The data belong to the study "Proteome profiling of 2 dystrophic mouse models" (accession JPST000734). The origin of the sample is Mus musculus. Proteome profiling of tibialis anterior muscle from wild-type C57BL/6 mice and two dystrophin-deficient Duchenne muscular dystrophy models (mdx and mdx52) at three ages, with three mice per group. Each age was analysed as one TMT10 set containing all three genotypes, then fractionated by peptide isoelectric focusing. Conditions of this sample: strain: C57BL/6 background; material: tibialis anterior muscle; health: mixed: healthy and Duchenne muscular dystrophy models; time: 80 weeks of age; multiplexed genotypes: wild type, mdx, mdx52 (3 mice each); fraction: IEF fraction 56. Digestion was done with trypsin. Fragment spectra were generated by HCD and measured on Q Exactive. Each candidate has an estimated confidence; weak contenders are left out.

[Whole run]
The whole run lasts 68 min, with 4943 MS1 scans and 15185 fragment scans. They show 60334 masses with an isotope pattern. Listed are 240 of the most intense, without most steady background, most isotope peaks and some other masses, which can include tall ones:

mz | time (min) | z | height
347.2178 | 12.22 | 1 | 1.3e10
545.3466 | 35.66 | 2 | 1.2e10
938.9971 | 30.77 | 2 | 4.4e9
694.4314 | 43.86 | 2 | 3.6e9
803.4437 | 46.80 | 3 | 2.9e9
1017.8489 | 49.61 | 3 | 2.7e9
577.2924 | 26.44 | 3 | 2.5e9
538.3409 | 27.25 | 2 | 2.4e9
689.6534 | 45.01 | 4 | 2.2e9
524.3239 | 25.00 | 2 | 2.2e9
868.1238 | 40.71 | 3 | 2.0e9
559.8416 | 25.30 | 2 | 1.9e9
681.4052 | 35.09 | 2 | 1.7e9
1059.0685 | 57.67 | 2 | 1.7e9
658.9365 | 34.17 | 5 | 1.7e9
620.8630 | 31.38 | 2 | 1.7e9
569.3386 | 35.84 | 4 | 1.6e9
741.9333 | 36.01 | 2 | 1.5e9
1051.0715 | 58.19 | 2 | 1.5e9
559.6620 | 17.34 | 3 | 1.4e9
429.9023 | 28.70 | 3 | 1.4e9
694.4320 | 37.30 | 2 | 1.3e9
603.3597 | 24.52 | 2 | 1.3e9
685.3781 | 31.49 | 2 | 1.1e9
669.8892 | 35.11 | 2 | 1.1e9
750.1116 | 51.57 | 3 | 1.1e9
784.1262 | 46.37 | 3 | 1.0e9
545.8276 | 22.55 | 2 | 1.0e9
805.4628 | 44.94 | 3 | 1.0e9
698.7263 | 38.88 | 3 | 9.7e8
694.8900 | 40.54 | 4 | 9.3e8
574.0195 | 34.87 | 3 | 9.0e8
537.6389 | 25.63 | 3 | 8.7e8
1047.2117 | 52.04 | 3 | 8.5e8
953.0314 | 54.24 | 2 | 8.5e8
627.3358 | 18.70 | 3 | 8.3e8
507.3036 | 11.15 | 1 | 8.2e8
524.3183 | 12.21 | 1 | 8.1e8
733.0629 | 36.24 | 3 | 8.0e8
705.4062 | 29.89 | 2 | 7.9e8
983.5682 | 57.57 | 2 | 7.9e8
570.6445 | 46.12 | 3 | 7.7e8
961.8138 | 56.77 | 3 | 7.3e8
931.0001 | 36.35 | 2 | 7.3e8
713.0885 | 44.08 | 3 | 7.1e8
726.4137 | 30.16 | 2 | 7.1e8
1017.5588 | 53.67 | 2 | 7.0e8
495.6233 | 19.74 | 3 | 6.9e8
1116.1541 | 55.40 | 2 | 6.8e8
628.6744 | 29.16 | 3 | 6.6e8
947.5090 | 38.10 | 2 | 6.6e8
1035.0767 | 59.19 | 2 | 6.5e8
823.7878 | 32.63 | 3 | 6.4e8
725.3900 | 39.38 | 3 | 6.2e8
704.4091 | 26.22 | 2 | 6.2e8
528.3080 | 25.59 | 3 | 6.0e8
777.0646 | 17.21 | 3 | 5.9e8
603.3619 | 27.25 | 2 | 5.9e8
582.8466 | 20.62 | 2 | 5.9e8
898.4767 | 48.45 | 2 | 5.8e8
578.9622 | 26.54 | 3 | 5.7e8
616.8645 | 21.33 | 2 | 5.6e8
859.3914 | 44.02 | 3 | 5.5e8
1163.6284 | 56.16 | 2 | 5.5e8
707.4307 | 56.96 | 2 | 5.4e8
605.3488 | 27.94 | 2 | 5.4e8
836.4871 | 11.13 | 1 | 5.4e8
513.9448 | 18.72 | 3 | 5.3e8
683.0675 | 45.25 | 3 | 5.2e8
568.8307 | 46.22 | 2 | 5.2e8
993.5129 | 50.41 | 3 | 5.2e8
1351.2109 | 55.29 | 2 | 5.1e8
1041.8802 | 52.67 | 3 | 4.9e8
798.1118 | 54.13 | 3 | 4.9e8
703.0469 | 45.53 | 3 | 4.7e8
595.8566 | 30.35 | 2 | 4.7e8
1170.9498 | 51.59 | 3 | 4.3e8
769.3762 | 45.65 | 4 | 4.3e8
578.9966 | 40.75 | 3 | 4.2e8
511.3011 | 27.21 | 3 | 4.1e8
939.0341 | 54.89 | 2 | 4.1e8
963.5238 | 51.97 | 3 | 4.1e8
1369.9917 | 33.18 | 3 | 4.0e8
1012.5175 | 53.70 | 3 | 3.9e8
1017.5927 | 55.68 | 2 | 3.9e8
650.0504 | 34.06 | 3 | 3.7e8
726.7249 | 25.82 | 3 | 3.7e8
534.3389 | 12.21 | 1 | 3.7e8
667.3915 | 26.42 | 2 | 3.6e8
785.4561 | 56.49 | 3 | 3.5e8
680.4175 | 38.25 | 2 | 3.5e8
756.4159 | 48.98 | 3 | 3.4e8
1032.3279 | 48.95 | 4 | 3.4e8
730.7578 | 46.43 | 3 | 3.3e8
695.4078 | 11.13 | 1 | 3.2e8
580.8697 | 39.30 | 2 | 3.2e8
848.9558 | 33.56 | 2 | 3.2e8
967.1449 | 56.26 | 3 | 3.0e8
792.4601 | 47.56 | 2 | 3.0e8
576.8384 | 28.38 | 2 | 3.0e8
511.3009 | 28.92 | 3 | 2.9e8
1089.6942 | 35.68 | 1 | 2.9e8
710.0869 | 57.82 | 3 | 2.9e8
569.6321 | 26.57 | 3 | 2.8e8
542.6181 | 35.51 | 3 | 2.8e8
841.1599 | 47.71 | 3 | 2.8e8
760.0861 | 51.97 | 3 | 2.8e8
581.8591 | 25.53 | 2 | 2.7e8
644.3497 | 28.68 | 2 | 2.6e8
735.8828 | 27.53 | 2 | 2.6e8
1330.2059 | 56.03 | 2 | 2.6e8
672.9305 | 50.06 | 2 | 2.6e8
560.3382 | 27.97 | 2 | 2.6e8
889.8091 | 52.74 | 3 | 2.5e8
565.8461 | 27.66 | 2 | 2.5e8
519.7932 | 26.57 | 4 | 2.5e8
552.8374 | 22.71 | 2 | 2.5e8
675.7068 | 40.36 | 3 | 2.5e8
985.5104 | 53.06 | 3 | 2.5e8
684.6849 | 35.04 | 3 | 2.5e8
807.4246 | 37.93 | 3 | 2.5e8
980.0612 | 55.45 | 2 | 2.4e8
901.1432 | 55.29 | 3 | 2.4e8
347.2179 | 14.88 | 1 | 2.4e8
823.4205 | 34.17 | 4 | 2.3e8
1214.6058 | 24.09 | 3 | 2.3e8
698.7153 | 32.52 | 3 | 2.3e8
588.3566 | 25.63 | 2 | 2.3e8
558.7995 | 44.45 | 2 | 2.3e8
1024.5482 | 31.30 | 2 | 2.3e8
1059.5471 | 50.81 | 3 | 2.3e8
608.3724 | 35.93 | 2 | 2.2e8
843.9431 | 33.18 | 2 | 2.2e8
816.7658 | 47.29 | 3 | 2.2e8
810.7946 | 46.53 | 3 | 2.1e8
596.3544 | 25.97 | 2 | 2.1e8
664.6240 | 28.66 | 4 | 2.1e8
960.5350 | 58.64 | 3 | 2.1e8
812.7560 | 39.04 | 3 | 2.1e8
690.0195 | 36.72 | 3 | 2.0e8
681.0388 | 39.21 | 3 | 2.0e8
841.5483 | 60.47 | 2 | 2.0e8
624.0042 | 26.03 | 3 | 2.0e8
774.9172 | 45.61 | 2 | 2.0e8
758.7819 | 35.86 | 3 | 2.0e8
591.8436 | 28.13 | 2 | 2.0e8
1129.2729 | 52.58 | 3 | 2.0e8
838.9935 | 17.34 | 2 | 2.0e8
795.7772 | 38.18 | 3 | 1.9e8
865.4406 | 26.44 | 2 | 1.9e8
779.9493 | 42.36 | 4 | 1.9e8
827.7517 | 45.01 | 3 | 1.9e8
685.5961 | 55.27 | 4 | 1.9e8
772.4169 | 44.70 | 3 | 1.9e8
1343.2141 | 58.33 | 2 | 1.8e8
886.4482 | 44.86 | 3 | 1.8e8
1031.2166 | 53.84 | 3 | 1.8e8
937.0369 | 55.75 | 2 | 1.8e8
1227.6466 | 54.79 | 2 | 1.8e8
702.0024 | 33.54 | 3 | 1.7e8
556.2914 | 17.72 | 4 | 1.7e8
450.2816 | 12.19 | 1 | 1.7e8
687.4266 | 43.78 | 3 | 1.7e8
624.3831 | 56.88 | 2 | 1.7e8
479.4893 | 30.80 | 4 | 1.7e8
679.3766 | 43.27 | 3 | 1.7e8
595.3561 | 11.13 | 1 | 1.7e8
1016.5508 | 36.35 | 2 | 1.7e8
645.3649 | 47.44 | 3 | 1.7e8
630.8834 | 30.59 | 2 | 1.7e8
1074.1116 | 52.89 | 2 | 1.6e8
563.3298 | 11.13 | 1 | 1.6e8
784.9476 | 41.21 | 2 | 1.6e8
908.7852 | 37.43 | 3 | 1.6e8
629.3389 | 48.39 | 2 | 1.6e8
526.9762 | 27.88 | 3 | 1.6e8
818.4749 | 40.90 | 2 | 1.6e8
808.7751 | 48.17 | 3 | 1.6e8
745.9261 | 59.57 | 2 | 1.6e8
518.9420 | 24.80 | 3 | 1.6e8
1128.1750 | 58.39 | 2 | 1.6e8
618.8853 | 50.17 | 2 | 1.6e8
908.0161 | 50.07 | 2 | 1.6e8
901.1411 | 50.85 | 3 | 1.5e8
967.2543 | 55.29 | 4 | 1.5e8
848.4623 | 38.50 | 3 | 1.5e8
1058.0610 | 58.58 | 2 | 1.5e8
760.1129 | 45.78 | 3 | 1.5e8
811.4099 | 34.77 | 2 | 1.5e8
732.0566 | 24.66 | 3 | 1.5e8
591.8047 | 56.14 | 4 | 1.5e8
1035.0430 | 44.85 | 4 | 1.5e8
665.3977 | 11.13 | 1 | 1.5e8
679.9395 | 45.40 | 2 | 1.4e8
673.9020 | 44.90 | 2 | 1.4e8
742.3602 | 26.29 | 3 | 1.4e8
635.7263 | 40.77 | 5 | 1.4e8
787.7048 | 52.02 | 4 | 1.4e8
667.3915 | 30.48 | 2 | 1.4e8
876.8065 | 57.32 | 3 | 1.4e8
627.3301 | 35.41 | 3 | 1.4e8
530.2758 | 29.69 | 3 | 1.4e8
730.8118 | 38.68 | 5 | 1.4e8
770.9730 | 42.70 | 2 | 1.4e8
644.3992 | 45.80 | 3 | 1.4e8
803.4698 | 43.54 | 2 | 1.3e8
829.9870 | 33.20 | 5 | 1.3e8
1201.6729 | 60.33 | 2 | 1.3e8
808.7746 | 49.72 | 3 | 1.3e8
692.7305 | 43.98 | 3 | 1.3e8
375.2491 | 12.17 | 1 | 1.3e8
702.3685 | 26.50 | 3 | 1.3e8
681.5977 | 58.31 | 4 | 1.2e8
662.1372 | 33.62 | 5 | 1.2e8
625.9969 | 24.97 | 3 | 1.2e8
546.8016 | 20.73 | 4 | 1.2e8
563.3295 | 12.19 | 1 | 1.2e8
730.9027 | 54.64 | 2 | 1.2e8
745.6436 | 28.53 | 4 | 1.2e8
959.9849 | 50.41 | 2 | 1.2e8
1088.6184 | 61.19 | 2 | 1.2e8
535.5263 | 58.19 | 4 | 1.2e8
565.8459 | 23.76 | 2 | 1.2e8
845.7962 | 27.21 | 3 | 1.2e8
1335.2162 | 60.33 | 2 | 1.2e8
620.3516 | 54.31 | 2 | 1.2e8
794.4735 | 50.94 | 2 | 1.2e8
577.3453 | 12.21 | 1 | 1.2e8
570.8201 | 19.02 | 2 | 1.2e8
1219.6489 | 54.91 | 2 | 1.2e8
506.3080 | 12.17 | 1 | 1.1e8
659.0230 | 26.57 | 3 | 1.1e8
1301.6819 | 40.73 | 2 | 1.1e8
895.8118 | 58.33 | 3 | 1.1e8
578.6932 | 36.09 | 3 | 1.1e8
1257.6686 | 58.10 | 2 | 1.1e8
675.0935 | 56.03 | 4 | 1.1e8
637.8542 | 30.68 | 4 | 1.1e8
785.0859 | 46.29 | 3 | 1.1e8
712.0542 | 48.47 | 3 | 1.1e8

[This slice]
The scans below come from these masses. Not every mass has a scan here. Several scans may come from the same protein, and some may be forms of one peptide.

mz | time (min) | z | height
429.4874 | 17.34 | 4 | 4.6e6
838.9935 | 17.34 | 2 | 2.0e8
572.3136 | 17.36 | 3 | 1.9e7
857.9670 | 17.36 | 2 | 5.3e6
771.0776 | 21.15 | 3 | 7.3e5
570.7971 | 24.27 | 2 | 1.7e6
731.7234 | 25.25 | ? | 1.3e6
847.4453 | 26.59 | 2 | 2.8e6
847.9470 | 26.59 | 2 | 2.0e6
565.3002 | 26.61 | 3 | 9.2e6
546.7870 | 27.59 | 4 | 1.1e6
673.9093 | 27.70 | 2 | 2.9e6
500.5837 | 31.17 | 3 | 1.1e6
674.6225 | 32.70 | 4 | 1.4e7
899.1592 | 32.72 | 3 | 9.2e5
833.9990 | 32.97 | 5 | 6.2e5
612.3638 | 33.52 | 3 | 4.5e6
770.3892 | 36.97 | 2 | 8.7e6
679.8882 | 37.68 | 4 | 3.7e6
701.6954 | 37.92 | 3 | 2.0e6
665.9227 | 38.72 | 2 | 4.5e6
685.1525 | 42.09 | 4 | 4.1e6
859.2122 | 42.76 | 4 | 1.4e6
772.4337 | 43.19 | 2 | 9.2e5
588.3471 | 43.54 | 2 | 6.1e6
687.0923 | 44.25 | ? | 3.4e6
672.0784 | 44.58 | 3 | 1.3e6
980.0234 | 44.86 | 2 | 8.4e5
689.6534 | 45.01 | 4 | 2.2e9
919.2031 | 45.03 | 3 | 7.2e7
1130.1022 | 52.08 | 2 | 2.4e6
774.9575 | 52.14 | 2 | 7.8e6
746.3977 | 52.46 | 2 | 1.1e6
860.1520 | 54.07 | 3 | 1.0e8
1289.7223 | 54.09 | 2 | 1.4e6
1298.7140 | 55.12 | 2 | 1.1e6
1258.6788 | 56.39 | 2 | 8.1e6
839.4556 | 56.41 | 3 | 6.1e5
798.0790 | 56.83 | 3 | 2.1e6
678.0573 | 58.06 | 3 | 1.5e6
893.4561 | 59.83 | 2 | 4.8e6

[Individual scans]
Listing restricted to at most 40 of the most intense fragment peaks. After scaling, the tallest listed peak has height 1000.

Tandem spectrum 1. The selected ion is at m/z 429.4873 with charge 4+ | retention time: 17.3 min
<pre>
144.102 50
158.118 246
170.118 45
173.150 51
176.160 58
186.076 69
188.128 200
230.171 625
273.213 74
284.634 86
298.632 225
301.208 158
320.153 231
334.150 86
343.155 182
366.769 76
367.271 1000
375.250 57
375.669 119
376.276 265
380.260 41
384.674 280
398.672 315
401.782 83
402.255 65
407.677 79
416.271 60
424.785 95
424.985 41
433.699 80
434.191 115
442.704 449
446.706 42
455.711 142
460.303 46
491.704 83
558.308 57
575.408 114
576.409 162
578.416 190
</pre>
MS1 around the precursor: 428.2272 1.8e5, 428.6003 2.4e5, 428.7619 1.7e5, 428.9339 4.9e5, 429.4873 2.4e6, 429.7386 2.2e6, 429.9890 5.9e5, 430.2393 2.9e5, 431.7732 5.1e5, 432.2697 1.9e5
Marked peaks: 230.171 tag ion; 273.213 a1; 301.208 b1; 367.271 y2²⁺; 376.276 y1; 416.271 y3-NH3²⁺; 424.785 y3²⁺; 424.985 parent-H2O⁴⁺; 460.303 y4²⁺
Match: (+229.16)-AEQAEADK(+229.16)K(+229.16) and a calcium ion in place of two protons (+37.947 Da), position not fixed by the fragments (90%)
From: Tropomyosin alpha-1 chain (Tpm1, P58771) (or a close relative)

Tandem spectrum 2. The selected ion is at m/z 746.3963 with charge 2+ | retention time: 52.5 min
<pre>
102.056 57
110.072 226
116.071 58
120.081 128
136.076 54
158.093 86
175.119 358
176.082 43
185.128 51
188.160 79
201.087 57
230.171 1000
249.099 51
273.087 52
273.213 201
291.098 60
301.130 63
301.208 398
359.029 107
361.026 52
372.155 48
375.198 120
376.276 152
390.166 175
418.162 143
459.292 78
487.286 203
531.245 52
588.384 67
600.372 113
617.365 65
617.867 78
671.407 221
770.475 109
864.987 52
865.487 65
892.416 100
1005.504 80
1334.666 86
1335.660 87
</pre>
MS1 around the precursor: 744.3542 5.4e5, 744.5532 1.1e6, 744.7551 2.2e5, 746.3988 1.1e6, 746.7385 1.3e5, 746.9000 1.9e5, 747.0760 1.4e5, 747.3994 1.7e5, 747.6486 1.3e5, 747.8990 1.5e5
Marked peaks: 102.056 immonium E; 158.093 y1-NH3; 175.119 y1; 230.171 tag ion; 273.213 a1; 301.208 b1; 375.198 y3; 459.292 a2; 487.286 b2; 600.372 b3; 671.407 b4; 770.475 b5; 892.416 y8; 1005.504 y9
Match: (+229.16)-AWIAVMSEAER (99%)
From: Protein kinase C and casein kinase substrate in neurons protein 2 (Pacsin2, Q9WVE8)

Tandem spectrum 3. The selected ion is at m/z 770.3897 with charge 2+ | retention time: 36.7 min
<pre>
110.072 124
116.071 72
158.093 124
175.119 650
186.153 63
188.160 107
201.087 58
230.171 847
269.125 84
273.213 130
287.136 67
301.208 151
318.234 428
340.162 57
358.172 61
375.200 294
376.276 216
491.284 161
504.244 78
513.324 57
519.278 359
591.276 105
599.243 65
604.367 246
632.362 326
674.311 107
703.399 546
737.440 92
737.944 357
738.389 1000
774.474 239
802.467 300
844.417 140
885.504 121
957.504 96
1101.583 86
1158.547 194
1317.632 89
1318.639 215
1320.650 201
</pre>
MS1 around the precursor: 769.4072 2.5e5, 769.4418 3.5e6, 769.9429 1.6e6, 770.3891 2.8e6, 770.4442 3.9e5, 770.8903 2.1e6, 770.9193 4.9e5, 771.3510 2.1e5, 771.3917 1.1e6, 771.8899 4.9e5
Against scan 2, this peptide measures about 47.99 Da heavier. Recurring here: scan 2's b1, y1 and y3.
Marked peaks: 158.093 y1-NH3; 175.119 y1; 201.087 int(EA); 230.171 tag ion; 273.213 a1; 287.136 y2-NH3; 301.208 b1; 358.172 y3-NH3; 375.200 y3; 491.284 a2; 504.244 y4; 519.278 b2; 591.276 y5; 604.367 a3; 632.362 b3; 674.311 y6-CH4SO; 703.399 b4; 738.389 parent-CH4SO²⁺; 774.474 a5; 802.467 b5; 844.417 y8-CH4SO; 885.504 b6-CH4SO; 957.504 y9-CH4SO; 1101.583 b8-CH4SO
Match: (+229.16)-AW(+31.99)IAVM(+15.99)SEAER (90%)
From: Protein kinase C and casein kinase substrate in neurons protein 2 (Pacsin2, Q9WVE8)

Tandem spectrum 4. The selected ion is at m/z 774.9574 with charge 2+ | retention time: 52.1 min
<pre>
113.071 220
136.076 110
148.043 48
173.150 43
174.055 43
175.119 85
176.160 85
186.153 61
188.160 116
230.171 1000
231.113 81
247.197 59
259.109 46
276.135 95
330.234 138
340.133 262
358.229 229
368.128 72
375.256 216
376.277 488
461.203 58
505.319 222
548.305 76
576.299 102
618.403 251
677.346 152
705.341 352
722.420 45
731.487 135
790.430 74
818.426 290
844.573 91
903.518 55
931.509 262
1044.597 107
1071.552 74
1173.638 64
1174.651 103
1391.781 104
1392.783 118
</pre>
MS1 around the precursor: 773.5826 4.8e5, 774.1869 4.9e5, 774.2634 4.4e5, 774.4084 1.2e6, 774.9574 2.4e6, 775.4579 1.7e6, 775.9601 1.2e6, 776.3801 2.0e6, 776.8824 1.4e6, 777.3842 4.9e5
Marked peaks: 230.171 tag ion; 330.234 a1; 358.229 b1; 376.277 y1; 461.203 int(W(+31.99)EL); 505.319 y2; 548.305 a2; 576.299 b2; 618.403 y3; 677.346 a3; 705.341 b3; 731.487 y4; 790.430 a4; 818.426 b4; 844.573 y5; 903.518 a5; 931.509 b5; 1044.597 b6; 1173.638 b7; 1174.651 y7-NH3
Match: (+229.16)-QW(+31.99)ELLLEK(+229.16) (90%)
From: Spectrin alpha chain, non-erythrocytic 1 (Sptan1, P16546)

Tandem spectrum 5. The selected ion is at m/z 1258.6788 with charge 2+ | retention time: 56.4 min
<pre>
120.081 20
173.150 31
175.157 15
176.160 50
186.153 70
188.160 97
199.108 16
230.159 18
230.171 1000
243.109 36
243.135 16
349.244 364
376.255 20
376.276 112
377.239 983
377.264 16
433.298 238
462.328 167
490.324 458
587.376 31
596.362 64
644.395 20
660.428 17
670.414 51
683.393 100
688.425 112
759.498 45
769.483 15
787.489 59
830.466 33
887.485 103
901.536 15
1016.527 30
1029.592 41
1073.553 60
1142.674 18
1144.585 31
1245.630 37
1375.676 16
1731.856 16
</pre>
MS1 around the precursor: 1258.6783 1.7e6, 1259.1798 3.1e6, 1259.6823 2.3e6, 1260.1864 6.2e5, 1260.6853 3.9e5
Marked peaks: 120.081 immonium F; 199.108 int(PT); 230.171 tag ion; 243.109 int(GGQ); 243.135 int(LE); 349.244 a1; 376.276 y1; 377.239 b1; 433.298 y2; 462.328 a2; 490.324 b2; 587.376 b3; 596.362 y3; 660.428 a4; 670.414 b4-H2O; 683.393 y4; 688.425 b4; 759.498 a5; 769.483 b5-H2O; 787.489 b5; 830.466 y5; 887.485 y6; 901.536 b7; 1016.527 y7; 1029.592 b8; 1073.553 y8; 1142.674 b9; 1144.585 y9; 1245.630 y10
Match: (+229.16)-FLPTVGGQLETAGQ(+0.98)GFSYGK(+229.16) (99%)
From: Myozenin-1 (Myoz1, Q9JK37)

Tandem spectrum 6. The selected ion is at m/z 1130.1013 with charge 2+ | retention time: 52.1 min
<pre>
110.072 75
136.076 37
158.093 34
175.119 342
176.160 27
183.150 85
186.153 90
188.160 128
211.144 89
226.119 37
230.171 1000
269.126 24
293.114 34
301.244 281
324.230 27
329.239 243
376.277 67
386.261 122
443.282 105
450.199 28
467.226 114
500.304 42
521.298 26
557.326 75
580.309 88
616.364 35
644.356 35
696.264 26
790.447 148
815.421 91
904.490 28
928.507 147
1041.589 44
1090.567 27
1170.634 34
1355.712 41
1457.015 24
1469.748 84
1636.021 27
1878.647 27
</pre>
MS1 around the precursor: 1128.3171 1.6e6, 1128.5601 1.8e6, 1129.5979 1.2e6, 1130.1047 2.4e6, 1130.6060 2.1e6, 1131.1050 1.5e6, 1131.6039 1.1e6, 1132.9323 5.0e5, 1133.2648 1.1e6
Marked peaks: 136.076 immonium Y; 158.093 y1-NH3; 175.119 y1; 183.150 int(PL-CO); 211.144 int(PL); 230.171 tag ion; 293.114 int(YE); 301.244 a1; 324.230 int(PLI); 329.239 b1; 386.261 b2; 443.282 b3; 450.199 y3-NH3; 467.226 y3; 500.304 b4; 557.326 b5; 580.309 y4; 616.364 a6; 644.356 b6; 790.447 y6; 815.421 b9; 904.490 y7; 928.507 b10; 1041.589 b11; 1170.634 b12; 1355.712 b14; 1469.748 b15
Match: (+229.16)-VGGGGSGGGLLENANPLIYER (99%)
From: Cytosolic iron-sulfur assembly component 2B (Ciao2b, Q9D187)

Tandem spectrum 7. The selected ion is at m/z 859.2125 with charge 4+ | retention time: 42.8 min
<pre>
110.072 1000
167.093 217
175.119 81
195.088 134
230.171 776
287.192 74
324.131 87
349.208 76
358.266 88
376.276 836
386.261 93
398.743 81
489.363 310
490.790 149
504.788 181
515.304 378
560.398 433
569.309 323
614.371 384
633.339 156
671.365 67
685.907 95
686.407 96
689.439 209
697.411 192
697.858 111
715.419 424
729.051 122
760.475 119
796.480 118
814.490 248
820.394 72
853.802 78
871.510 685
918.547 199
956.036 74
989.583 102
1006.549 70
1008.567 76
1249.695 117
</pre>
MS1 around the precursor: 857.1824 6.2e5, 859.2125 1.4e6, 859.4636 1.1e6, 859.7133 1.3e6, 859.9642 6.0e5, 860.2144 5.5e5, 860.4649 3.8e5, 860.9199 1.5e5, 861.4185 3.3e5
Marked peaks: 110.072 immonium H; 167.093 int(GH-CO); 195.088 int(GH); 230.171 tag ion; 287.192 b1; 324.131 int(GHE); 358.266 a2; 376.276 y1; 386.261 b2; 489.363 y2; 504.788 b8²⁺; 515.304 b3; 560.398 y3; 569.309 b9²⁺; 614.371 b4; 633.339 b10²⁺; 689.439 y4; 697.411 b5-H2O; 697.858 b11²⁺; 715.419 b5; 729.051 b16³⁺; 760.475 y5; 796.480 b6-H2O; 814.490 b6; 871.510 b7; 918.547 y7; 956.036 y14²⁺; 989.583 y8; 1008.567 b8; 1249.695 y10
Match: (+229.16)-GVEVTVGHEQEEGGK(+229.16)W(+3.99)PYAGTAEAIK(+229.16) (85%); or anything else (15%)
From: Glutamine amidotransferase-like class 1 domain-containing protein 3, mitochondrial (Gatd3, Q9D172)

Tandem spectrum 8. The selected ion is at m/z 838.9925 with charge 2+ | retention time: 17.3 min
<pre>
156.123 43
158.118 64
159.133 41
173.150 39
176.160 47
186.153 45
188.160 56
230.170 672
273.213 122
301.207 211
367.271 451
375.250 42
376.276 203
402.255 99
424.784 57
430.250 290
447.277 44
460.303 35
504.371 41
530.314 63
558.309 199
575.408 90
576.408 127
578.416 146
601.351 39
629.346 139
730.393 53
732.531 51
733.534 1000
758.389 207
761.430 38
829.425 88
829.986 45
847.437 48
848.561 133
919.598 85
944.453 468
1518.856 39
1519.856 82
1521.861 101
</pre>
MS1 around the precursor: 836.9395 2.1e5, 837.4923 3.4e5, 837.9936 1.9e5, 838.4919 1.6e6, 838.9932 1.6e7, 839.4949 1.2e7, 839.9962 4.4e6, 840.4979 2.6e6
Relative to scan 1, the neutral mass is about 37.95 Da lighter. The peaks in common include scan 1's b1, y1 and y4²⁺.
Marked peaks: 230.170 tag ion; 273.213 a1; 301.207 b1; 376.276 y1; 402.255 a2; 430.250 b2; 460.303 y4²⁺; 530.314 a3; 558.309 b3; 601.351 a4; 629.346 b4; 730.393 a5; 733.534 y2; 758.389 b5; 829.425 b6; 829.986 parent-H2O²⁺; 848.561 y3; 919.598 y4; 944.453 b7
Match: (+229.16)-AEQAEADK(+229.16)K(+229.16) (99%)
From: Tropomyosin alpha-1 chain (Tpm1, P58771) (or a close relative)

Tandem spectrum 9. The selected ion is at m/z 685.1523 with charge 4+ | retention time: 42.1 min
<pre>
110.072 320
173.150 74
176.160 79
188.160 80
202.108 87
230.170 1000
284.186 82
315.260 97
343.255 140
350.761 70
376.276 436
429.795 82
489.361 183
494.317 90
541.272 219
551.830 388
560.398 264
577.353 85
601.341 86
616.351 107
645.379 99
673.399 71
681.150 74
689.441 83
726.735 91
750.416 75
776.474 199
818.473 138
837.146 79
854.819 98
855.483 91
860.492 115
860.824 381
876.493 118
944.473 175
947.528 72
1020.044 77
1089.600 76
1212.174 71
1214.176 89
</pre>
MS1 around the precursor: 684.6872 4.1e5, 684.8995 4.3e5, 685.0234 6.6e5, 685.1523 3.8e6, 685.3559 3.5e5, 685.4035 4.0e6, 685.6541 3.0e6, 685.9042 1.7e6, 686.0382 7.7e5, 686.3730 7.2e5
Marked peaks: 230.170 tag ion; 315.260 a1; 343.255 b1; 350.761 b2²⁺; 376.276 y1; 429.795 b4²⁺; 489.361 y2; 494.317 b5²⁺; 551.830 b6²⁺; 560.398 y3; 616.351 b7²⁺; 645.379 int(K(+229.16)GTE); 689.441 y4; 726.735 b13³⁺; 750.416 b14³⁺; 776.474 y5; 818.473 y10²⁺; 1089.600 b13²⁺
Match: (+229.16)-LK(+229.16)GTEDELD(-18.01)K(+229.16)YSEALK(+229.16) (85%); or anything else (15%)
From: Tropomyosin alpha-1 chain (Tpm1, P58771) (or a close relative)

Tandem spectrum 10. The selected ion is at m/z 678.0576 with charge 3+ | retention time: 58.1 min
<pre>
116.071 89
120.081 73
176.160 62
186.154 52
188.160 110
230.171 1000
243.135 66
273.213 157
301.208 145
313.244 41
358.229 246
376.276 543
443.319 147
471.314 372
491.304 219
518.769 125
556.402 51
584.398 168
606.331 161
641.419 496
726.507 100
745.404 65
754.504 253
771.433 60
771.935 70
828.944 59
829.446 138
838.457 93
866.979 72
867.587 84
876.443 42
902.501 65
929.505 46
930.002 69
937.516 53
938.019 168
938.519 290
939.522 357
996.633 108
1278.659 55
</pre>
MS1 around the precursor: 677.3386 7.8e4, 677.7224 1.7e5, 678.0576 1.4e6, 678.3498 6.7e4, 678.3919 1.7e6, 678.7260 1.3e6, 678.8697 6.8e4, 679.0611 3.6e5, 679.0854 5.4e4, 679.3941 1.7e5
Marked peaks: 230.171 tag ion; 243.135 int(LE); 273.213 a1; 301.208 b1; 358.229 b2; 376.276 y1; 443.319 a3; 471.314 b3; 518.769 y6²⁺; 556.402 a4; 584.398 b4; 641.419 b5; 726.507 a6; 754.504 b6; 828.944 b13²⁺; 867.587 b7; 996.633 b8; 1278.659 y8
Match: (+229.16)-AGLLGLLEEMRDEK(+229.16) (90%); or (+229.16)-AGLLGLLEEMREDK(+229.16) (10%)
The order of two neighbouring residues is in doubt.
From: Myosin-8 (Myh8, P13542)

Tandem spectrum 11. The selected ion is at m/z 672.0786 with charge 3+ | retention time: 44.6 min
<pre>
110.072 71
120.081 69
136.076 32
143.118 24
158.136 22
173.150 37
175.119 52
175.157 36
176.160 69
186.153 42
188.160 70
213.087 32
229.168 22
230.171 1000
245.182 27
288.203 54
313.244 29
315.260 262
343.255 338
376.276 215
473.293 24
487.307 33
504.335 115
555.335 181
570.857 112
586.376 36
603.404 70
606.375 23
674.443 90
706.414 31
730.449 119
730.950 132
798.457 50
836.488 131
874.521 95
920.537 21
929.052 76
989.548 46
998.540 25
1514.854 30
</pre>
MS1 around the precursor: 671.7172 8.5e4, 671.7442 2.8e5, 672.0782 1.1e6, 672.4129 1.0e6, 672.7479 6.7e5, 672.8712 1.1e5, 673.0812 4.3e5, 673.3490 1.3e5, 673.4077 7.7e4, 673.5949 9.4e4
Marked peaks: 213.087 int(PD); 230.171 tag ion; 315.260 a1; 343.255 b1; 376.276 y1; 473.293 int(K(+229.16)D); 487.307 y2-NH3; 504.335 y2; 555.335 b3; 570.857 b6²⁺; 586.376 y3-NH3; 603.404 y3; 606.375 b7²⁺; 674.443 y4; 706.414 b9²⁺; 730.449 y9²⁺; 730.950 y9²⁺ isotope; 798.457 int(PDLK(+229.16)D); 836.488 y11²⁺; 874.521 y6; 989.548 y7
Match: (+229.16)-LPDLK(+229.16)DAEAVQK(+229.16) (99%)
From: Mitochondrial import receptor subunit TOM20 homolog (Tomm20, Q9DCC8)

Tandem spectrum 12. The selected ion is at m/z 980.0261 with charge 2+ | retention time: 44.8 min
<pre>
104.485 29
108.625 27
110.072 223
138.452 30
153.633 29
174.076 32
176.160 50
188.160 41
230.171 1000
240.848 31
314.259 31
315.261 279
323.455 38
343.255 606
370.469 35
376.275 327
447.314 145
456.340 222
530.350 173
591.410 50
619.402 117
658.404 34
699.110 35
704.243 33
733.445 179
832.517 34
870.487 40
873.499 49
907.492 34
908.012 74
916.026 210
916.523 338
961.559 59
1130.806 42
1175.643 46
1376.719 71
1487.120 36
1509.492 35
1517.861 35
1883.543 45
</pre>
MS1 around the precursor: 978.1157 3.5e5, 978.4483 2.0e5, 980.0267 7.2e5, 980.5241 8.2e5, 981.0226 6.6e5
Marked peaks: 230.171 tag ion; 315.261 a1; 343.255 b1; 376.275 y1; 447.314 y2; 456.340 b2; 530.350 y3-CH4SO; 591.410 a3; 619.402 b3; 733.445 b4; 832.517 b5; 961.559 b6
Match: (+229.16)-LLYNVEM(+15.99)EQM(+15.99)AK(+229.16) (99%)
From: Brefeldin A-inhibited guanine nucleotide-exchange protein 2 (Arfgef2, A2A5R2)

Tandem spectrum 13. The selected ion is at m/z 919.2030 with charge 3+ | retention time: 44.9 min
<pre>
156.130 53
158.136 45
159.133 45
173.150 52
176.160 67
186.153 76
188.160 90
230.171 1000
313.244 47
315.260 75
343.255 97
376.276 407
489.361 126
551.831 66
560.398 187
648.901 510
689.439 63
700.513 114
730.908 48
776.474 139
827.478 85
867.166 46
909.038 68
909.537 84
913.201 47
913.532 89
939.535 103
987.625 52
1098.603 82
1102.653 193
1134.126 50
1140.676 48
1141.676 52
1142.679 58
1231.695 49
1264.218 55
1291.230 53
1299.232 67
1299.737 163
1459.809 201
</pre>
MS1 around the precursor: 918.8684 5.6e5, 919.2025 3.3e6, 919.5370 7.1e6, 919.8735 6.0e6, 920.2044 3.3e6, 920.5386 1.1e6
Compared with scan 9, this peptide measures about 18.01 Da heavier. The peaks in common include that scan's b1, b6²⁺, y1, y2, y3, y4 and y5. Shifted by that mass, divided by the ion's charge: that scan's b13²⁺ to 1098.603, y10²⁺ to 827.478.
Marked peaks: 230.171 tag ion; 315.260 a1; 343.255 b1; 376.276 y1; 489.361 y2; 551.831 b6²⁺; 560.398 y3; 648.901 y7²⁺; 689.439 y4; 700.513 b2; 776.474 y5; 827.478 y10²⁺; 909.038 b10²⁺; 909.537 b10²⁺ isotope; 913.201 parent-H2O³⁺; 913.532 parent-NH3³⁺; 939.535 y6; 987.625 b5; 1098.603 b13²⁺; 1102.653 b6; 1134.126 b14²⁺; 1231.695 b7; 1459.809 b9
Match: (+229.16)-LK(+229.16)GTEDELDK(+229.16)YSEALK(+229.16) (99%)
From: Tropomyosin alpha-1 chain (Tpm1, P58771) (or a close relative)

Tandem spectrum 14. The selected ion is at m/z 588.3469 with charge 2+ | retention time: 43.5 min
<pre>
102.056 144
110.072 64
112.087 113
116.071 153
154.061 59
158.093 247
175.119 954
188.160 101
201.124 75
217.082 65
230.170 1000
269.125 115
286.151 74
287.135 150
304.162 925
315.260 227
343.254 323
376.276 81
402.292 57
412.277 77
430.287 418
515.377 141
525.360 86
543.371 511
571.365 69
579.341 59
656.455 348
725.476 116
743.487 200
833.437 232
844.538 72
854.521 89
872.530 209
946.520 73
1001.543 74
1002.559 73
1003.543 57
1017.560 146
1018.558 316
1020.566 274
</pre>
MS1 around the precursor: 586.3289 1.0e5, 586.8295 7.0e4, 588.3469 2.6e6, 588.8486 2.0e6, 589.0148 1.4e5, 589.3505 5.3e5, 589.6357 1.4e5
Marked peaks: 102.056 immonium E; 112.087 immonium R-NH3; 158.093 y1-NH3; 175.119 y1; 201.124 int(SI); 217.082 int(SE); 230.170 tag ion; 286.151 y2-H2O; 287.135 y2-NH3; 304.162 y2; 315.260 a1; 343.254 b1; 402.292 a2; 412.277 b2-H2O; 430.287 b2; 515.377 a3; 525.360 b3-H2O; 543.371 b3; 579.341 parent-H2O²⁺; 656.455 b4; 725.476 b5-H2O; 743.487 b5; 833.437 y7; 844.538 a6; 854.521 b6-H2O; 872.530 b6
Match: (+229.16)-LSILSEER (99%)
From: Spectrin alpha chain, non-erythrocytic 1 (Sptan1, P16546)

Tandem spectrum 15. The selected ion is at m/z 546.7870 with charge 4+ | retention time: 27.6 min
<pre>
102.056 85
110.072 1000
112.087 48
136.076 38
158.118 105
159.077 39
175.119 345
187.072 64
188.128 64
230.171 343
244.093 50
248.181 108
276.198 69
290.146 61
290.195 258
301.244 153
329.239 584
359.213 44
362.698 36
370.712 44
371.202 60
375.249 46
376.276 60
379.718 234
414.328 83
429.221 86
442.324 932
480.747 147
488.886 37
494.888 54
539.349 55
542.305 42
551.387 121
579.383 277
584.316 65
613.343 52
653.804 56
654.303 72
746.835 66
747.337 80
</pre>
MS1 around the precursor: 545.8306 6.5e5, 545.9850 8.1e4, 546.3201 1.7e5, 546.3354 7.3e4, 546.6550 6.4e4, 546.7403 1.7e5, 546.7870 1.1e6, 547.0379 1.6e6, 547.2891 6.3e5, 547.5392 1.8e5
Marked peaks: 102.056 immonium E; 110.072 immonium H; 112.087 immonium R-NH3; 159.077 int(GE-CO); 175.119 y1; 187.072 int(GE); 230.171 tag ion; 244.093 int(DQ); 290.146 y2; 290.195 b3²⁺; 301.244 a1; 329.239 b1; 370.712 y6-H2O²⁺; 371.202 y6-NH3²⁺; 375.249 b5²⁺; 379.718 y6²⁺; 414.328 a2; 429.221 y3-NH3; 442.324 b2; 480.747 y8²⁺; 542.305 y4-NH3; 551.387 a3; 579.383 b3; 613.343 y5-NH3; 653.804 y12²⁺; 654.303 y12²⁺ isotope; 746.835 y14²⁺; 747.337 y14²⁺ isotope
Match: (+229.16)-VIHLGEGSSDSDQAIRDR (99%)
From: Protein FAM234A (Fam234a, Q8C0Z1)

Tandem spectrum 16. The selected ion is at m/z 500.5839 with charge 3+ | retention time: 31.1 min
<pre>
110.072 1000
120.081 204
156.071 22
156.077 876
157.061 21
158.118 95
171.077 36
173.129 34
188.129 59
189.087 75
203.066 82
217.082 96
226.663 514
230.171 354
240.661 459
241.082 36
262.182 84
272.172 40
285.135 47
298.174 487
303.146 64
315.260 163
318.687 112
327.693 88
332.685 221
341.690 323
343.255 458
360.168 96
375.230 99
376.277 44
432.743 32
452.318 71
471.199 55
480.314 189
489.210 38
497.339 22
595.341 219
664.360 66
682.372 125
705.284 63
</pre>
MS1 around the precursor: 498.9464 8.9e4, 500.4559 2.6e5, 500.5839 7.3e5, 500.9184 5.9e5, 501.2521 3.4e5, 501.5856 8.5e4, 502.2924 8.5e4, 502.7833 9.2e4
Marked peaks: 110.072 immonium H; 120.081 immonium F; 156.077 y1; 189.087 int(SE-CO); 203.066 int(DS); 217.082 int(SE); 230.171 tag ion; 240.661 b2²⁺; 285.135 y2-H2O; 298.174 b3²⁺; 303.146 y2; 315.260 a1; 332.685 b4-H2O²⁺; 341.690 b4²⁺; 343.255 b1; 360.168 y3; 432.743 b6-H2O²⁺; 452.318 a2; 471.199 y4-H2O; 480.314 b2; 489.210 y4; 595.341 b3; 664.360 b4-H2O; 682.372 b4; 705.284 y6
Match: (+229.16)-LHDSISEEGFH (99%)
From: Calcium/calmodulin-dependent protein kinase type II subunit gamma (Camk2g, Q923T9) (or a close relative)

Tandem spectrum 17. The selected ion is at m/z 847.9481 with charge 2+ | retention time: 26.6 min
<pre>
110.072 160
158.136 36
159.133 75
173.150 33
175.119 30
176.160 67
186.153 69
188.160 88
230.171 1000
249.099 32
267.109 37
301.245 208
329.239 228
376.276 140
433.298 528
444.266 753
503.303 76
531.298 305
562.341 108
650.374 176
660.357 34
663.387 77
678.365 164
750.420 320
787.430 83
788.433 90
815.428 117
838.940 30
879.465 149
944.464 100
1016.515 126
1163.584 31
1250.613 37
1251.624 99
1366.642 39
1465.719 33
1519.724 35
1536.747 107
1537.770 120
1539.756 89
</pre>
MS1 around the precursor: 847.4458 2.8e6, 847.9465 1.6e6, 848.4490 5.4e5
Marked peaks: 110.072 immonium H; 230.171 tag ion; 249.099 int(HE-H2O); 267.109 int(HE); 301.245 a1; 329.239 b1; 376.276 y1; 433.298 y2; 444.266 b2; 503.303 a3; 531.298 b3; 562.341 y3; 650.374 a4; 660.357 b4-H2O; 663.387 y4; 678.365 b4; 750.420 y5; 787.430 a5; 788.433 a5 isotope; 815.428 b5; 838.940 parent-NH3²⁺; 879.465 y6; 944.464 b6; 1016.515 y7; 1163.584 y8; 1250.613 y9; 1251.624 y9 isotope
Match: (+229.16)-VDSFHESTEGK(+229.16) at M+1 (99%)
From: U4/U6 small nuclear ribonucleoprotein Prp31 (Prpf31, Q8CCF0)

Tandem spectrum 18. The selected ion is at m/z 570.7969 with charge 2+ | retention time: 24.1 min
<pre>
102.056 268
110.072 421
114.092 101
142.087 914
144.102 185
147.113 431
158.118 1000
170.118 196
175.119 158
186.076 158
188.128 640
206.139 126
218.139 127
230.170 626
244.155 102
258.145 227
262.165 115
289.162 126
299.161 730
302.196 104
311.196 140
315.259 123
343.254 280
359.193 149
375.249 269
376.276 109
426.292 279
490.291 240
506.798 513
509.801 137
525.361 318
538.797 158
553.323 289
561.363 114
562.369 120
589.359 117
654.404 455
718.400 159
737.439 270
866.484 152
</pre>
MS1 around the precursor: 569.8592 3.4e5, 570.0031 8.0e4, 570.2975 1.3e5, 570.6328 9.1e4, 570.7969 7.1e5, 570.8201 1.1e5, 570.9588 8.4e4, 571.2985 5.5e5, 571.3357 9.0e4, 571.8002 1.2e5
Marked peaks: no ion series assigned
Match: not identified

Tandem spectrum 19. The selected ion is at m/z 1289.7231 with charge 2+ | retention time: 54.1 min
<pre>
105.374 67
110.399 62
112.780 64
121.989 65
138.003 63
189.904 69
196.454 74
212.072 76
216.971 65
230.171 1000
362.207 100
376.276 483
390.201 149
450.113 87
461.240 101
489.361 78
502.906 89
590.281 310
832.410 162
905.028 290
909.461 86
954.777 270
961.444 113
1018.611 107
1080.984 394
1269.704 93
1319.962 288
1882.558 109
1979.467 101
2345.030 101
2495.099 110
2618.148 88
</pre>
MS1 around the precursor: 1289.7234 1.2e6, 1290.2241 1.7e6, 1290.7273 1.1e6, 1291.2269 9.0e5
Marked peaks: 230.171 tag ion; 362.207 a1; 376.276 y1; 390.201 b1; 461.240 b2; 489.361 y2; 590.281 b3; 832.410 b5; 961.444 b6; 1018.611 y7
Match: (+229.16)-C(+57.02)AELEEELK(+229.16)TVTNNLK(+229.16) (99%)
From: Tropomyosin alpha-1 chain (Tpm1, P58771)

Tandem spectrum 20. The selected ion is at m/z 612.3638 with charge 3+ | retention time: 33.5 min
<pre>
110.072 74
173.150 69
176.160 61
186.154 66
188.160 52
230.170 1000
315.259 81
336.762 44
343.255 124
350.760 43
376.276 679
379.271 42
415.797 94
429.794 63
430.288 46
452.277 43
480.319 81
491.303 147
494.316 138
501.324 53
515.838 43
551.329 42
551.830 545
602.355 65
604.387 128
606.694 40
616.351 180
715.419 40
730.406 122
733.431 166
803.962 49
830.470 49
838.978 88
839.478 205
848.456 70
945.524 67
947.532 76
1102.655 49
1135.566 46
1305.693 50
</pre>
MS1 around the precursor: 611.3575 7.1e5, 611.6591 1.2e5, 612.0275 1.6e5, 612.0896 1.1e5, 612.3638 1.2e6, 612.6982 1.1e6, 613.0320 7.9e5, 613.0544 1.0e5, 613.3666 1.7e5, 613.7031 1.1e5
Compared with scan 13, the neutral mass is about 920.52 Da lighter. Shared peaks include that scan's b1, b6, b6²⁺ and y1.
Marked peaks: 230.170 tag ion; 315.259 a1; 343.255 b1; 350.760 b2²⁺; 376.276 y1; 379.271 b3²⁺; 429.794 b4²⁺; 491.303 y2; 494.316 b5²⁺; 551.830 b6²⁺; 604.387 y3; 606.694 parent-NH3³⁺; 616.351 b7²⁺; 715.419 y4-H2O; 730.406 b9²⁺; 733.431 y4; 848.456 y5; 1102.655 b6; 1135.566 y8
Match: (+229.16)-LK(+229.16)GTEDELDK(+229.16) (99%)
From: Tropomyosin alpha-1 chain (Tpm1, P58771) (or a close relative)

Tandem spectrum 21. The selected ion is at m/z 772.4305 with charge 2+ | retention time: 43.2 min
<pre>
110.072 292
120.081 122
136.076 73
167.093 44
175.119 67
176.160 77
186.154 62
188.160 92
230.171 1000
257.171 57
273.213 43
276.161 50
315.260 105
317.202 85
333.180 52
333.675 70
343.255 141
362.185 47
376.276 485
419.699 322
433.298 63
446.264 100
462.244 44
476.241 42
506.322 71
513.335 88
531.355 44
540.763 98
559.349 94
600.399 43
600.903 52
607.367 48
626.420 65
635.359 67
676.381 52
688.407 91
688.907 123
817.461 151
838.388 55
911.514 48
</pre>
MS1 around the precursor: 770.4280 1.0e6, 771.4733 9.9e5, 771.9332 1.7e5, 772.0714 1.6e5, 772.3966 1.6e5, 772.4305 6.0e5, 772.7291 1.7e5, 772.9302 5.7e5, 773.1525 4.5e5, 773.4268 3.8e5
Marked peaks: no ion series assigned
Match: no reliable match

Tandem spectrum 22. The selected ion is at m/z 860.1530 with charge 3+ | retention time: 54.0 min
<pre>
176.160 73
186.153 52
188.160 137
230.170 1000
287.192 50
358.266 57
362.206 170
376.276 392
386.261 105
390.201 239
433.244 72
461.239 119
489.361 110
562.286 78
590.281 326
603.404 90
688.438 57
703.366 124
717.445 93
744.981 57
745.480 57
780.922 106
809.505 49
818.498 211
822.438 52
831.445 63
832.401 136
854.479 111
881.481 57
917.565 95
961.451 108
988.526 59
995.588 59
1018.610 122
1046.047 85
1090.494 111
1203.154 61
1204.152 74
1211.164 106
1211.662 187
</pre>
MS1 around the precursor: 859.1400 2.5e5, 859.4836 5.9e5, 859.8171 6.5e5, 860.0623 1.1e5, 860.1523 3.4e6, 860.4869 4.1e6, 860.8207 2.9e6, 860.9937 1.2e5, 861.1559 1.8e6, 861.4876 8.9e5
The same neutral mass as scan 19, in a different charge state and at about the same time. Recurring here: that scan's b1, b2, b3, b5, b6, y1, y2 and y7.
Marked peaks: 230.170 tag ion; 358.266 y1-H2O; 362.206 a1; 376.276 y1; 390.201 b1; 433.244 a2; 461.239 b2; 489.361 y2; 562.286 a3; 590.281 b3; 603.404 y3; 688.438 y8²⁺; 703.366 b4; 717.445 y4; 744.981 y9²⁺; 745.480 y9²⁺ isotope; 780.922 b9²⁺; 809.505 y10²⁺; 818.498 y5; 822.438 b10-H2O²⁺; 831.445 b10²⁺; 832.401 b5; 854.479 parent-NH3³⁺; 917.565 y6; 961.451 b6; 988.526 b13²⁺; 1018.610 y7; 1090.494 b7
Match: (+229.16)-C(+57.02)AELEEELK(+229.16)TVTNNLK(+229.16) (99%)
From: Tropomyosin alpha-1 chain (Tpm1, P58771)

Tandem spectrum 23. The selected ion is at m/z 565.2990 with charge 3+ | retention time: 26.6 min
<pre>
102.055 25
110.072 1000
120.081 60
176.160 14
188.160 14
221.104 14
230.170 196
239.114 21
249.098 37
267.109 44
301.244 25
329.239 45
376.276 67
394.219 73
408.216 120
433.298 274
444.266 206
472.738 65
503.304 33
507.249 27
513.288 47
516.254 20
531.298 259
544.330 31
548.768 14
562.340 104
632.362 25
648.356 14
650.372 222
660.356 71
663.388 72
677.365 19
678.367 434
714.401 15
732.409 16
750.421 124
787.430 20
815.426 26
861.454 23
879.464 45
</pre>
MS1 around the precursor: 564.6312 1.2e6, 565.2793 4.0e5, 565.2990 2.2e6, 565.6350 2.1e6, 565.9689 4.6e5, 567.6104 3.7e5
Marked peaks: 102.055 immonium E; 110.072 immonium H; 120.081 immonium F; 230.170 tag ion; 239.114 int(HE-CO); 249.098 int(HE-H2O); 267.109 int(HE); 301.244 a1; 329.239 b1; 376.276 y1; 408.216 b5²⁺; 433.298 y2; 444.266 b2; 472.738 b6²⁺; 503.304 a3; 507.249 b7-H2O²⁺; 513.288 b3-H2O; 516.254 b7²⁺; 531.298 b3; 544.330 y3-H2O; 562.340 y3; 650.372 a4; 660.356 b4-H2O; 663.388 y4; 678.367 b4; 732.409 y5-H2O; 750.421 y5; 787.430 a5; 815.426 b5; 861.454 y6-H2O; 879.464 y6
Match: (+229.16)-VDSFHESTEGK(+229.16) (99%)
From: U4/U6 small nuclear ribonucleoprotein Prp31 (Prpf31, Q8CCF0)

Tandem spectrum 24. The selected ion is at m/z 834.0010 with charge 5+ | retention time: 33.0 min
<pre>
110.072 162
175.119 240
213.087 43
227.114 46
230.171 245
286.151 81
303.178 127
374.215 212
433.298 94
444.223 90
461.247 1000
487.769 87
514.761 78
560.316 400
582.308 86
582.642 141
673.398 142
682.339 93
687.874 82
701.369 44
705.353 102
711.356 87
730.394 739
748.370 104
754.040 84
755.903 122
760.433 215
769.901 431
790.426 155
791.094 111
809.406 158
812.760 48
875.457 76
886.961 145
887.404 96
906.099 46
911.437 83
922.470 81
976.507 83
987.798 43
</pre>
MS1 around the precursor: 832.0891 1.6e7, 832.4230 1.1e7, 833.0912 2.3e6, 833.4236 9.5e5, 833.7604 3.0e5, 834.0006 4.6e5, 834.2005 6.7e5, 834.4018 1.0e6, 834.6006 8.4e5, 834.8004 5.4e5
Marked peaks: 110.072 immonium H; 175.119 y1; 230.171 tag ion; 286.151 y2-NH3; 303.178 y2; 374.215 y3; 444.223 y4-NH3; 461.247 y4; 560.316 y5; 673.398 y6; 682.339 b19³⁺; 701.369 b12²⁺; 711.356 b20³⁺; 730.394 b6; 754.040 b21³⁺; 760.433 y7; 769.901 b13²⁺; 875.457 y8; 886.961 b15²⁺; 922.470 b16²⁺; 976.507 y9
Match: (+229.16)-TGGIGDSRPPSFHPHASGGSQENLDNDTETDSLVSAQR (90%)
From: Segment polarity protein dishevelled homolog DVL-3 (Dvl3, Q61062)

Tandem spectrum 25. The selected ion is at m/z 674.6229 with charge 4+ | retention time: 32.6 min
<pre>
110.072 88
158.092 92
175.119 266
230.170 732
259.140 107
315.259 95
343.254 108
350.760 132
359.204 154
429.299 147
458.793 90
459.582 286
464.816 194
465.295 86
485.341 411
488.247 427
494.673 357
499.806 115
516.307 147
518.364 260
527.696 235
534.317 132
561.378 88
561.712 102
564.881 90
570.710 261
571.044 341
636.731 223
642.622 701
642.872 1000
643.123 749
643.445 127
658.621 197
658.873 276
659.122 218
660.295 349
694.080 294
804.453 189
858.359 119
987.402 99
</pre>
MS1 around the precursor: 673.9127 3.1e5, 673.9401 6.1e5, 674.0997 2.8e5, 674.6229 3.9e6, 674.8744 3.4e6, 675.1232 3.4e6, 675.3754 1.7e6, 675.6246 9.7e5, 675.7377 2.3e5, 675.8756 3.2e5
Marked peaks: 158.092 y1-NH3; 175.119 y1; 230.170 tag ion; 259.140 y2-NH3; 315.259 a1; 343.254 b1; 350.760 b2²⁺; 359.204 y3-CH4SO; 429.299 b5³⁺; 464.816 b4²⁺; 488.247 y4-CH4SO; 494.673 b7³⁺; 527.696 b8³⁺; 570.710 b9³⁺; 571.044 b9³⁺ isotope; 643.445 b5²⁺; 658.621 parent-CH4SO⁴⁺; 658.873 parent-CH4SO⁴⁺ isotope; 659.122 parent-CH4SO⁴⁺ 2nd isotope; 660.295 y6-CH4SO
Match: (+229.16)-IK(+229.16)VEK(+229.16)PVVEM(+15.99)DGDEM(+15.99)TR (99%)
From: Isocitrate dehydrogenase [NADP], mitochondrial (Idh2, P54071)

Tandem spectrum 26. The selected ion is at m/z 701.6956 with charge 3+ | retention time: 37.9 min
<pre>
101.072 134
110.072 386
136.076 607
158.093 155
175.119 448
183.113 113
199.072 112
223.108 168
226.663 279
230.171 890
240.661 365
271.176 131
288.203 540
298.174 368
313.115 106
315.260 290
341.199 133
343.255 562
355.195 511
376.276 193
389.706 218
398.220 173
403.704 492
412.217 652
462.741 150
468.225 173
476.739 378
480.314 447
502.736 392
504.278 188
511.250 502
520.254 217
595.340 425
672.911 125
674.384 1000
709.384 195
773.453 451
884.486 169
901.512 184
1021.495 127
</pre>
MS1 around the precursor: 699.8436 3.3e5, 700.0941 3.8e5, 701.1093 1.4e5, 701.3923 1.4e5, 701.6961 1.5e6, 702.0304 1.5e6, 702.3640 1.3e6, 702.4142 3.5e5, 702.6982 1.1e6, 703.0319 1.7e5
Marked peaks: 101.072 immonium Q; 110.072 immonium H; 136.076 immonium Y; 158.093 y1-NH3; 175.119 y1; 230.171 tag ion; 240.661 b2²⁺; 271.176 y2-NH3; 288.203 y2; 298.174 b3²⁺; 315.260 a1; 343.255 b1; 355.195 b4²⁺; 403.704 b5-NH3²⁺; 412.217 b5²⁺; 468.225 b6-NH3²⁺; 476.739 b6²⁺; 480.314 b2; 504.278 y4; 511.250 b7-H2O²⁺; 520.254 b7²⁺; 595.340 b3; 674.384 y6; 709.384 b4; 773.453 y7; 884.486 y8-NH3; 901.512 y8; 1021.495 b7-H2O
Match: (+229.16)-IHDNNESYQVGLSELR (99%)
From: RB1-inducible coiled-coil protein 1 (Rb1cc1, Q9ESK9)

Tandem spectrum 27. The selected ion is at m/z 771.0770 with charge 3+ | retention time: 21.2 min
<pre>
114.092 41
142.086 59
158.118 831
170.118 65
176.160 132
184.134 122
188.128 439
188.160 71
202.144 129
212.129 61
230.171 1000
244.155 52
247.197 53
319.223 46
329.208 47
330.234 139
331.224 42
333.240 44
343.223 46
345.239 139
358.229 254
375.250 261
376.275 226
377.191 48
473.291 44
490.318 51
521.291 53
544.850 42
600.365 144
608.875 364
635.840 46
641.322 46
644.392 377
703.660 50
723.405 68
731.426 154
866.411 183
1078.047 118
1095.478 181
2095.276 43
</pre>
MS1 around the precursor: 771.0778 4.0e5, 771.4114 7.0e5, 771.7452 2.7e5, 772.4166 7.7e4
Marked peaks: 230.171 tag ion; 330.234 a1; 358.229 b1; 376.275 y1; 473.291 y2-NH3; 490.318 y2; 521.291 b2; 544.850 y6²⁺; 600.365 y7-NH3²⁺; 608.875 y7²⁺; 644.392 y4; 723.405 y9²⁺; 731.426 y5; 866.411 b5; 1095.478 b7
Match: (+229.16)-QYTEDNDQK(+229.16)SPGNK(+229.16) (99%)
From: GATOR2 complex protein MIOS (Mios, Q8VE19)

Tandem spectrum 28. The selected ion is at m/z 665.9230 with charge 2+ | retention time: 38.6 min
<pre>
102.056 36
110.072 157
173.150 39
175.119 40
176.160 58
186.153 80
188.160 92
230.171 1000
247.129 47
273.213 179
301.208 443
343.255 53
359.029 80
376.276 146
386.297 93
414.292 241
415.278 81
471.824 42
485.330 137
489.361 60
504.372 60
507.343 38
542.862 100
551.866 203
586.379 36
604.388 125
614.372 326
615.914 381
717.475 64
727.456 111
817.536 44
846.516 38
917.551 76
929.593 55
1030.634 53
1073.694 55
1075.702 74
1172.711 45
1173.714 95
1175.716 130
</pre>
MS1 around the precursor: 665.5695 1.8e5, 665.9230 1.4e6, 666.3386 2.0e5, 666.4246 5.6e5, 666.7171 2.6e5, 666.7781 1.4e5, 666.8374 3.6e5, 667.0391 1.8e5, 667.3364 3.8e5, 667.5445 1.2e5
Marked peaks: 102.056 immonium E; 230.171 tag ion; 273.213 a1; 301.208 b1; 376.276 y1; 386.297 a2; 414.292 b2; 485.330 b3; 586.379 y2-H2O; 604.388 y2; 614.372 b4; 717.475 y3; 727.456 b5; 846.516 y4; 917.551 y5; 1030.634 y6
Match: (+229.16)-AIAEIK(+100.02)K(+229.16) (90%)
From: Succinate dehydrogenase [ubiquinone] iron-sulfur subunit, mitochondrial (Sdhb, Q9CQA3) (or a close relative)

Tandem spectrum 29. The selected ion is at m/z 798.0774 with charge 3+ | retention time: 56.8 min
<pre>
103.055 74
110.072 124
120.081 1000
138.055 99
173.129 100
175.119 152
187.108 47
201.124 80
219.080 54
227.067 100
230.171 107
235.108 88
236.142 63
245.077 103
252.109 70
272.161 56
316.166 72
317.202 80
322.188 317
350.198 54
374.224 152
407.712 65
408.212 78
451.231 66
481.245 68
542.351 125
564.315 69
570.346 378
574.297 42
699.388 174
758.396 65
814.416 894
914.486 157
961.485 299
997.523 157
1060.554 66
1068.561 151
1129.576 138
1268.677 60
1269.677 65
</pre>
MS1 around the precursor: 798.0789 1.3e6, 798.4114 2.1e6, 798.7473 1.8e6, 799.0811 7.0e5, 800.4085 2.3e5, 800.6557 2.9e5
Marked peaks: 110.072 immonium H; 120.081 immonium F; 173.129 int(SL-CO); 175.119 y1; 187.108 int(VS); 201.124 int(SL); 219.080 int(AM(+15.99)); 227.067 int(ED-H2O); 230.171 tag ion; 245.077 int(ED); 252.109 int(GGH); 272.161 int(SLA); 317.202 b1; 322.188 y2; 374.224 b2; 408.212 y7²⁺; 451.231 y3; 542.351 a4; 564.315 y4; 570.346 b4; 699.388 b5; 758.396 y6; 814.416 b6; 914.486 y8; 961.485 b7; 997.523 y9-CH4SO; 1060.554 b8; 1068.561 y10-CH4SO; 1129.576 b9-H2O; 1268.677 y12-CH4SO; 1269.677 y12-CH4SO isotope
Match: (+229.16)-SGPVEDFVSLAM(+15.99)VGGHLEFR (99%)
From: Basement membrane-specific heparan sulfate proteoglycan core protein (Hspg2, Q05793)

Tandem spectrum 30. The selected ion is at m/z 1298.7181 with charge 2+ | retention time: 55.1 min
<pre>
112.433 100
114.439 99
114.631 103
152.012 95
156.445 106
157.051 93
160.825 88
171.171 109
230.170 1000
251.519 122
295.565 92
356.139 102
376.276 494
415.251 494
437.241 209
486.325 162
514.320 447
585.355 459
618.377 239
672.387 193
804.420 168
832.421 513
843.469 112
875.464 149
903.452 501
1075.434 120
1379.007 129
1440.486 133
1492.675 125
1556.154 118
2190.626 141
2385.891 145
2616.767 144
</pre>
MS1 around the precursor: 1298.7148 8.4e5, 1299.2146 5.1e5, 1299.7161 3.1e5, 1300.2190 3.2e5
Marked peaks: 230.170 tag ion; 376.276 y1; 415.251 b2; 437.241 int(PPLE); 486.325 a3; 514.320 b3; 585.355 b4; 618.377 y4; 672.387 b5; 804.420 a6; 832.421 b6; 843.469 y6-NH3; 875.464 a7; 903.452 b7
Match: (+229.16)-GQVASC(+57.02)APPLEILNGEINGAK(+229.16) (90%)
From: Complement factor H (Cfh, P06909)

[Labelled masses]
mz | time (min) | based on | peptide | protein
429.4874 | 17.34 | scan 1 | (+229.16)-AEQAEADK(+229.16)K(+229.16) and a calcium ion in place of two protons (+37.947 Da), position not fixed by the fragments | Tpm1 (or a close relative)
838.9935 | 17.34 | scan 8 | (+229.16)-AEQAEADK(+229.16)K(+229.16) | Tpm1 (or a close relative)
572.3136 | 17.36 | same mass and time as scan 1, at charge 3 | (+229.16)-AEQAEADK(+229.16)K(+229.16) with a calcium ion in place of two protons (+37.947 Da); the site is not settled | Tpm1 (or a close relative)
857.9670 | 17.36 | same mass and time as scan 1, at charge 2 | (+229.16)-AEQAEADK(+229.16)K(+229.16) with a calcium ion in place of two protons (+37.947 Da) (unlocalised) | Tpm1 (or a close relative)
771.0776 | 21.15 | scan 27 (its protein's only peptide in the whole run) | (+229.16)-QYTEDNDQK(+229.16)SPGNK(+229.16) | Mios (rests on one peptide)
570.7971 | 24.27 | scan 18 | unassigned | -
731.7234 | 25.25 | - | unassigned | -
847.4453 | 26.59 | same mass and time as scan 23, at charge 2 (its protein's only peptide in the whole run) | (+229.16)-VDSFHESTEGK(+229.16) | Prpf31 (rests on one peptide)
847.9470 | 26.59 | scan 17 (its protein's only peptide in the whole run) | (+229.16)-VDSFHESTEGK(+229.16) at M+1 | Prpf31 (rests on one peptide)
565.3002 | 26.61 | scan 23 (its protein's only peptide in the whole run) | (+229.16)-VDSFHESTEGK(+229.16) | Prpf31 (rests on one peptide)
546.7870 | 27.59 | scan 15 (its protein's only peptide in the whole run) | (+229.16)-VIHLGEGSSDSDQAIRDR | Fam234a (rests on one peptide)
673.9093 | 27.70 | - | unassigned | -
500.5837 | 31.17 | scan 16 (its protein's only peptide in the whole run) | (+229.16)-LHDSISEEGFH | Camk2g (or a close relative) (rests on one peptide)
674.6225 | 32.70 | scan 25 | (+229.16)-IK(+229.16)VEK(+229.16)PVVEM(+15.99)DGDEM(+15.99)TR | Idh2
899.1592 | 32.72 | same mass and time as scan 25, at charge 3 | (+229.16)-IK(+229.16)VEK(+229.16)PVVEM(+15.99)DGDEM(+15.99)TR | Idh2
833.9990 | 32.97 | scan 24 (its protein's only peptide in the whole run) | (+229.16)-TGGIGDSRPPSFHPHASGGSQENLDNDTETDSLVSAQR | Dvl3 (rests on one peptide)
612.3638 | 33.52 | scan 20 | (+229.16)-LK(+229.16)GTEDELDK(+229.16) | Tpm1 (or a close relative)
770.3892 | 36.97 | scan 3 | (+229.16)-AW(+31.99)IAVM(+15.99)SEAER | Pacsin2
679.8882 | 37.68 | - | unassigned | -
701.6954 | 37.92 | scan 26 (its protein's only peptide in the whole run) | (+229.16)-IHDNNESYQVGLSELR | Rb1cc1 (rests on one peptide)
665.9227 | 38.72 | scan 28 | (+229.16)-AIAEIK(+100.02)K(+229.16) | Sdhb (or a close relative)
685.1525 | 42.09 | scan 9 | (+229.16)-LK(+229.16)GTEDELD(-18.01)K(+229.16)YSEALK(+229.16) | Tpm1 (or a close relative)
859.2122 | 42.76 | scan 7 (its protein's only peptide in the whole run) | (+229.16)-GVEVTVGHEQEEGGK(+229.16)W(+3.99)PYAGTAEAIK(+229.16) | Gatd3 (rests on one peptide)
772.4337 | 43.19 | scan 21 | unassigned | -
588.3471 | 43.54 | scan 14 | (+229.16)-LSILSEER | Sptan1
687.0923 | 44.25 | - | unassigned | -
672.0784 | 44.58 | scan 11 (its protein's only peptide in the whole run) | (+229.16)-LPDLK(+229.16)DAEAVQK(+229.16) | Tomm20 (rests on one peptide)
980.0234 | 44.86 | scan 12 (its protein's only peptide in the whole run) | (+229.16)-LLYNVEM(+15.99)EQM(+15.99)AK(+229.16) | Arfgef2 (rests on one peptide)
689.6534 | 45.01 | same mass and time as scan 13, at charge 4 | (+229.16)-LK(+229.16)GTEDELDK(+229.16)YSEALK(+229.16) | Tpm1 (or a close relative)
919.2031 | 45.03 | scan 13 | (+229.16)-LK(+229.16)GTEDELDK(+229.16)YSEALK(+229.16) | Tpm1 (or a close relative)
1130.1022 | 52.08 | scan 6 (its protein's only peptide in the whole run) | (+229.16)-VGGGGSGGGLLENANPLIYER | Ciao2b (rests on one peptide)
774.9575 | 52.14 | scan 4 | (+229.16)-QW(+31.99)ELLLEK(+229.16) | Sptan1
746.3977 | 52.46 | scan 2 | (+229.16)-AWIAVMSEAER | Pacsin2
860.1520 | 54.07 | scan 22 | (+229.16)-C(+57.02)AELEEELK(+229.16)TVTNNLK(+229.16) | Tpm1
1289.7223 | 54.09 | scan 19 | (+229.16)-C(+57.02)AELEEELK(+229.16)TVTNNLK(+229.16) | Tpm1
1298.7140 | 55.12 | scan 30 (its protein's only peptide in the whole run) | (+229.16)-GQVASC(+57.02)APPLEILNGEINGAK(+229.16) | Cfh (rests on one peptide)
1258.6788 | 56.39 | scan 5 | (+229.16)-FLPTVGGQLETAGQ(+0.98)GFSYGK(+229.16) | Myoz1
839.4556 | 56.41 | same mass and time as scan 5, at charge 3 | (+229.16)-FLPTVGGQLETAGQ(+0.98)GFSYGK(+229.16) | Myoz1
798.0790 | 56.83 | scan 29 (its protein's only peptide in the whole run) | (+229.16)-SGPVEDFVSLAM(+15.99)VGGHLEFR | Hspg2 (rests on one peptide)
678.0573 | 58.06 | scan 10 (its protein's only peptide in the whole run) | (+229.16)-AGLLGLLEEMRDEK(+229.16) | Myh8 (rests on one peptide)
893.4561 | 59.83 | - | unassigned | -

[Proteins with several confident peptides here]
- Scans 1, 8, 9, 13, 19, 20 and 22: 4 peptides of Tropomyosin alpha-1 chain (Tpm1, P58771). These scans cover residues 22-30, 50-65 and 190-205 of its 284 residues. 3 of the peptides could also come from a close relative.
- Scans 4 and 14: 2 peptides of Spectrin alpha chain, non-erythrocytic 1 (Sptan1, P16546). These scans cover residues 130-137 and 442-449 of its 2472 residues.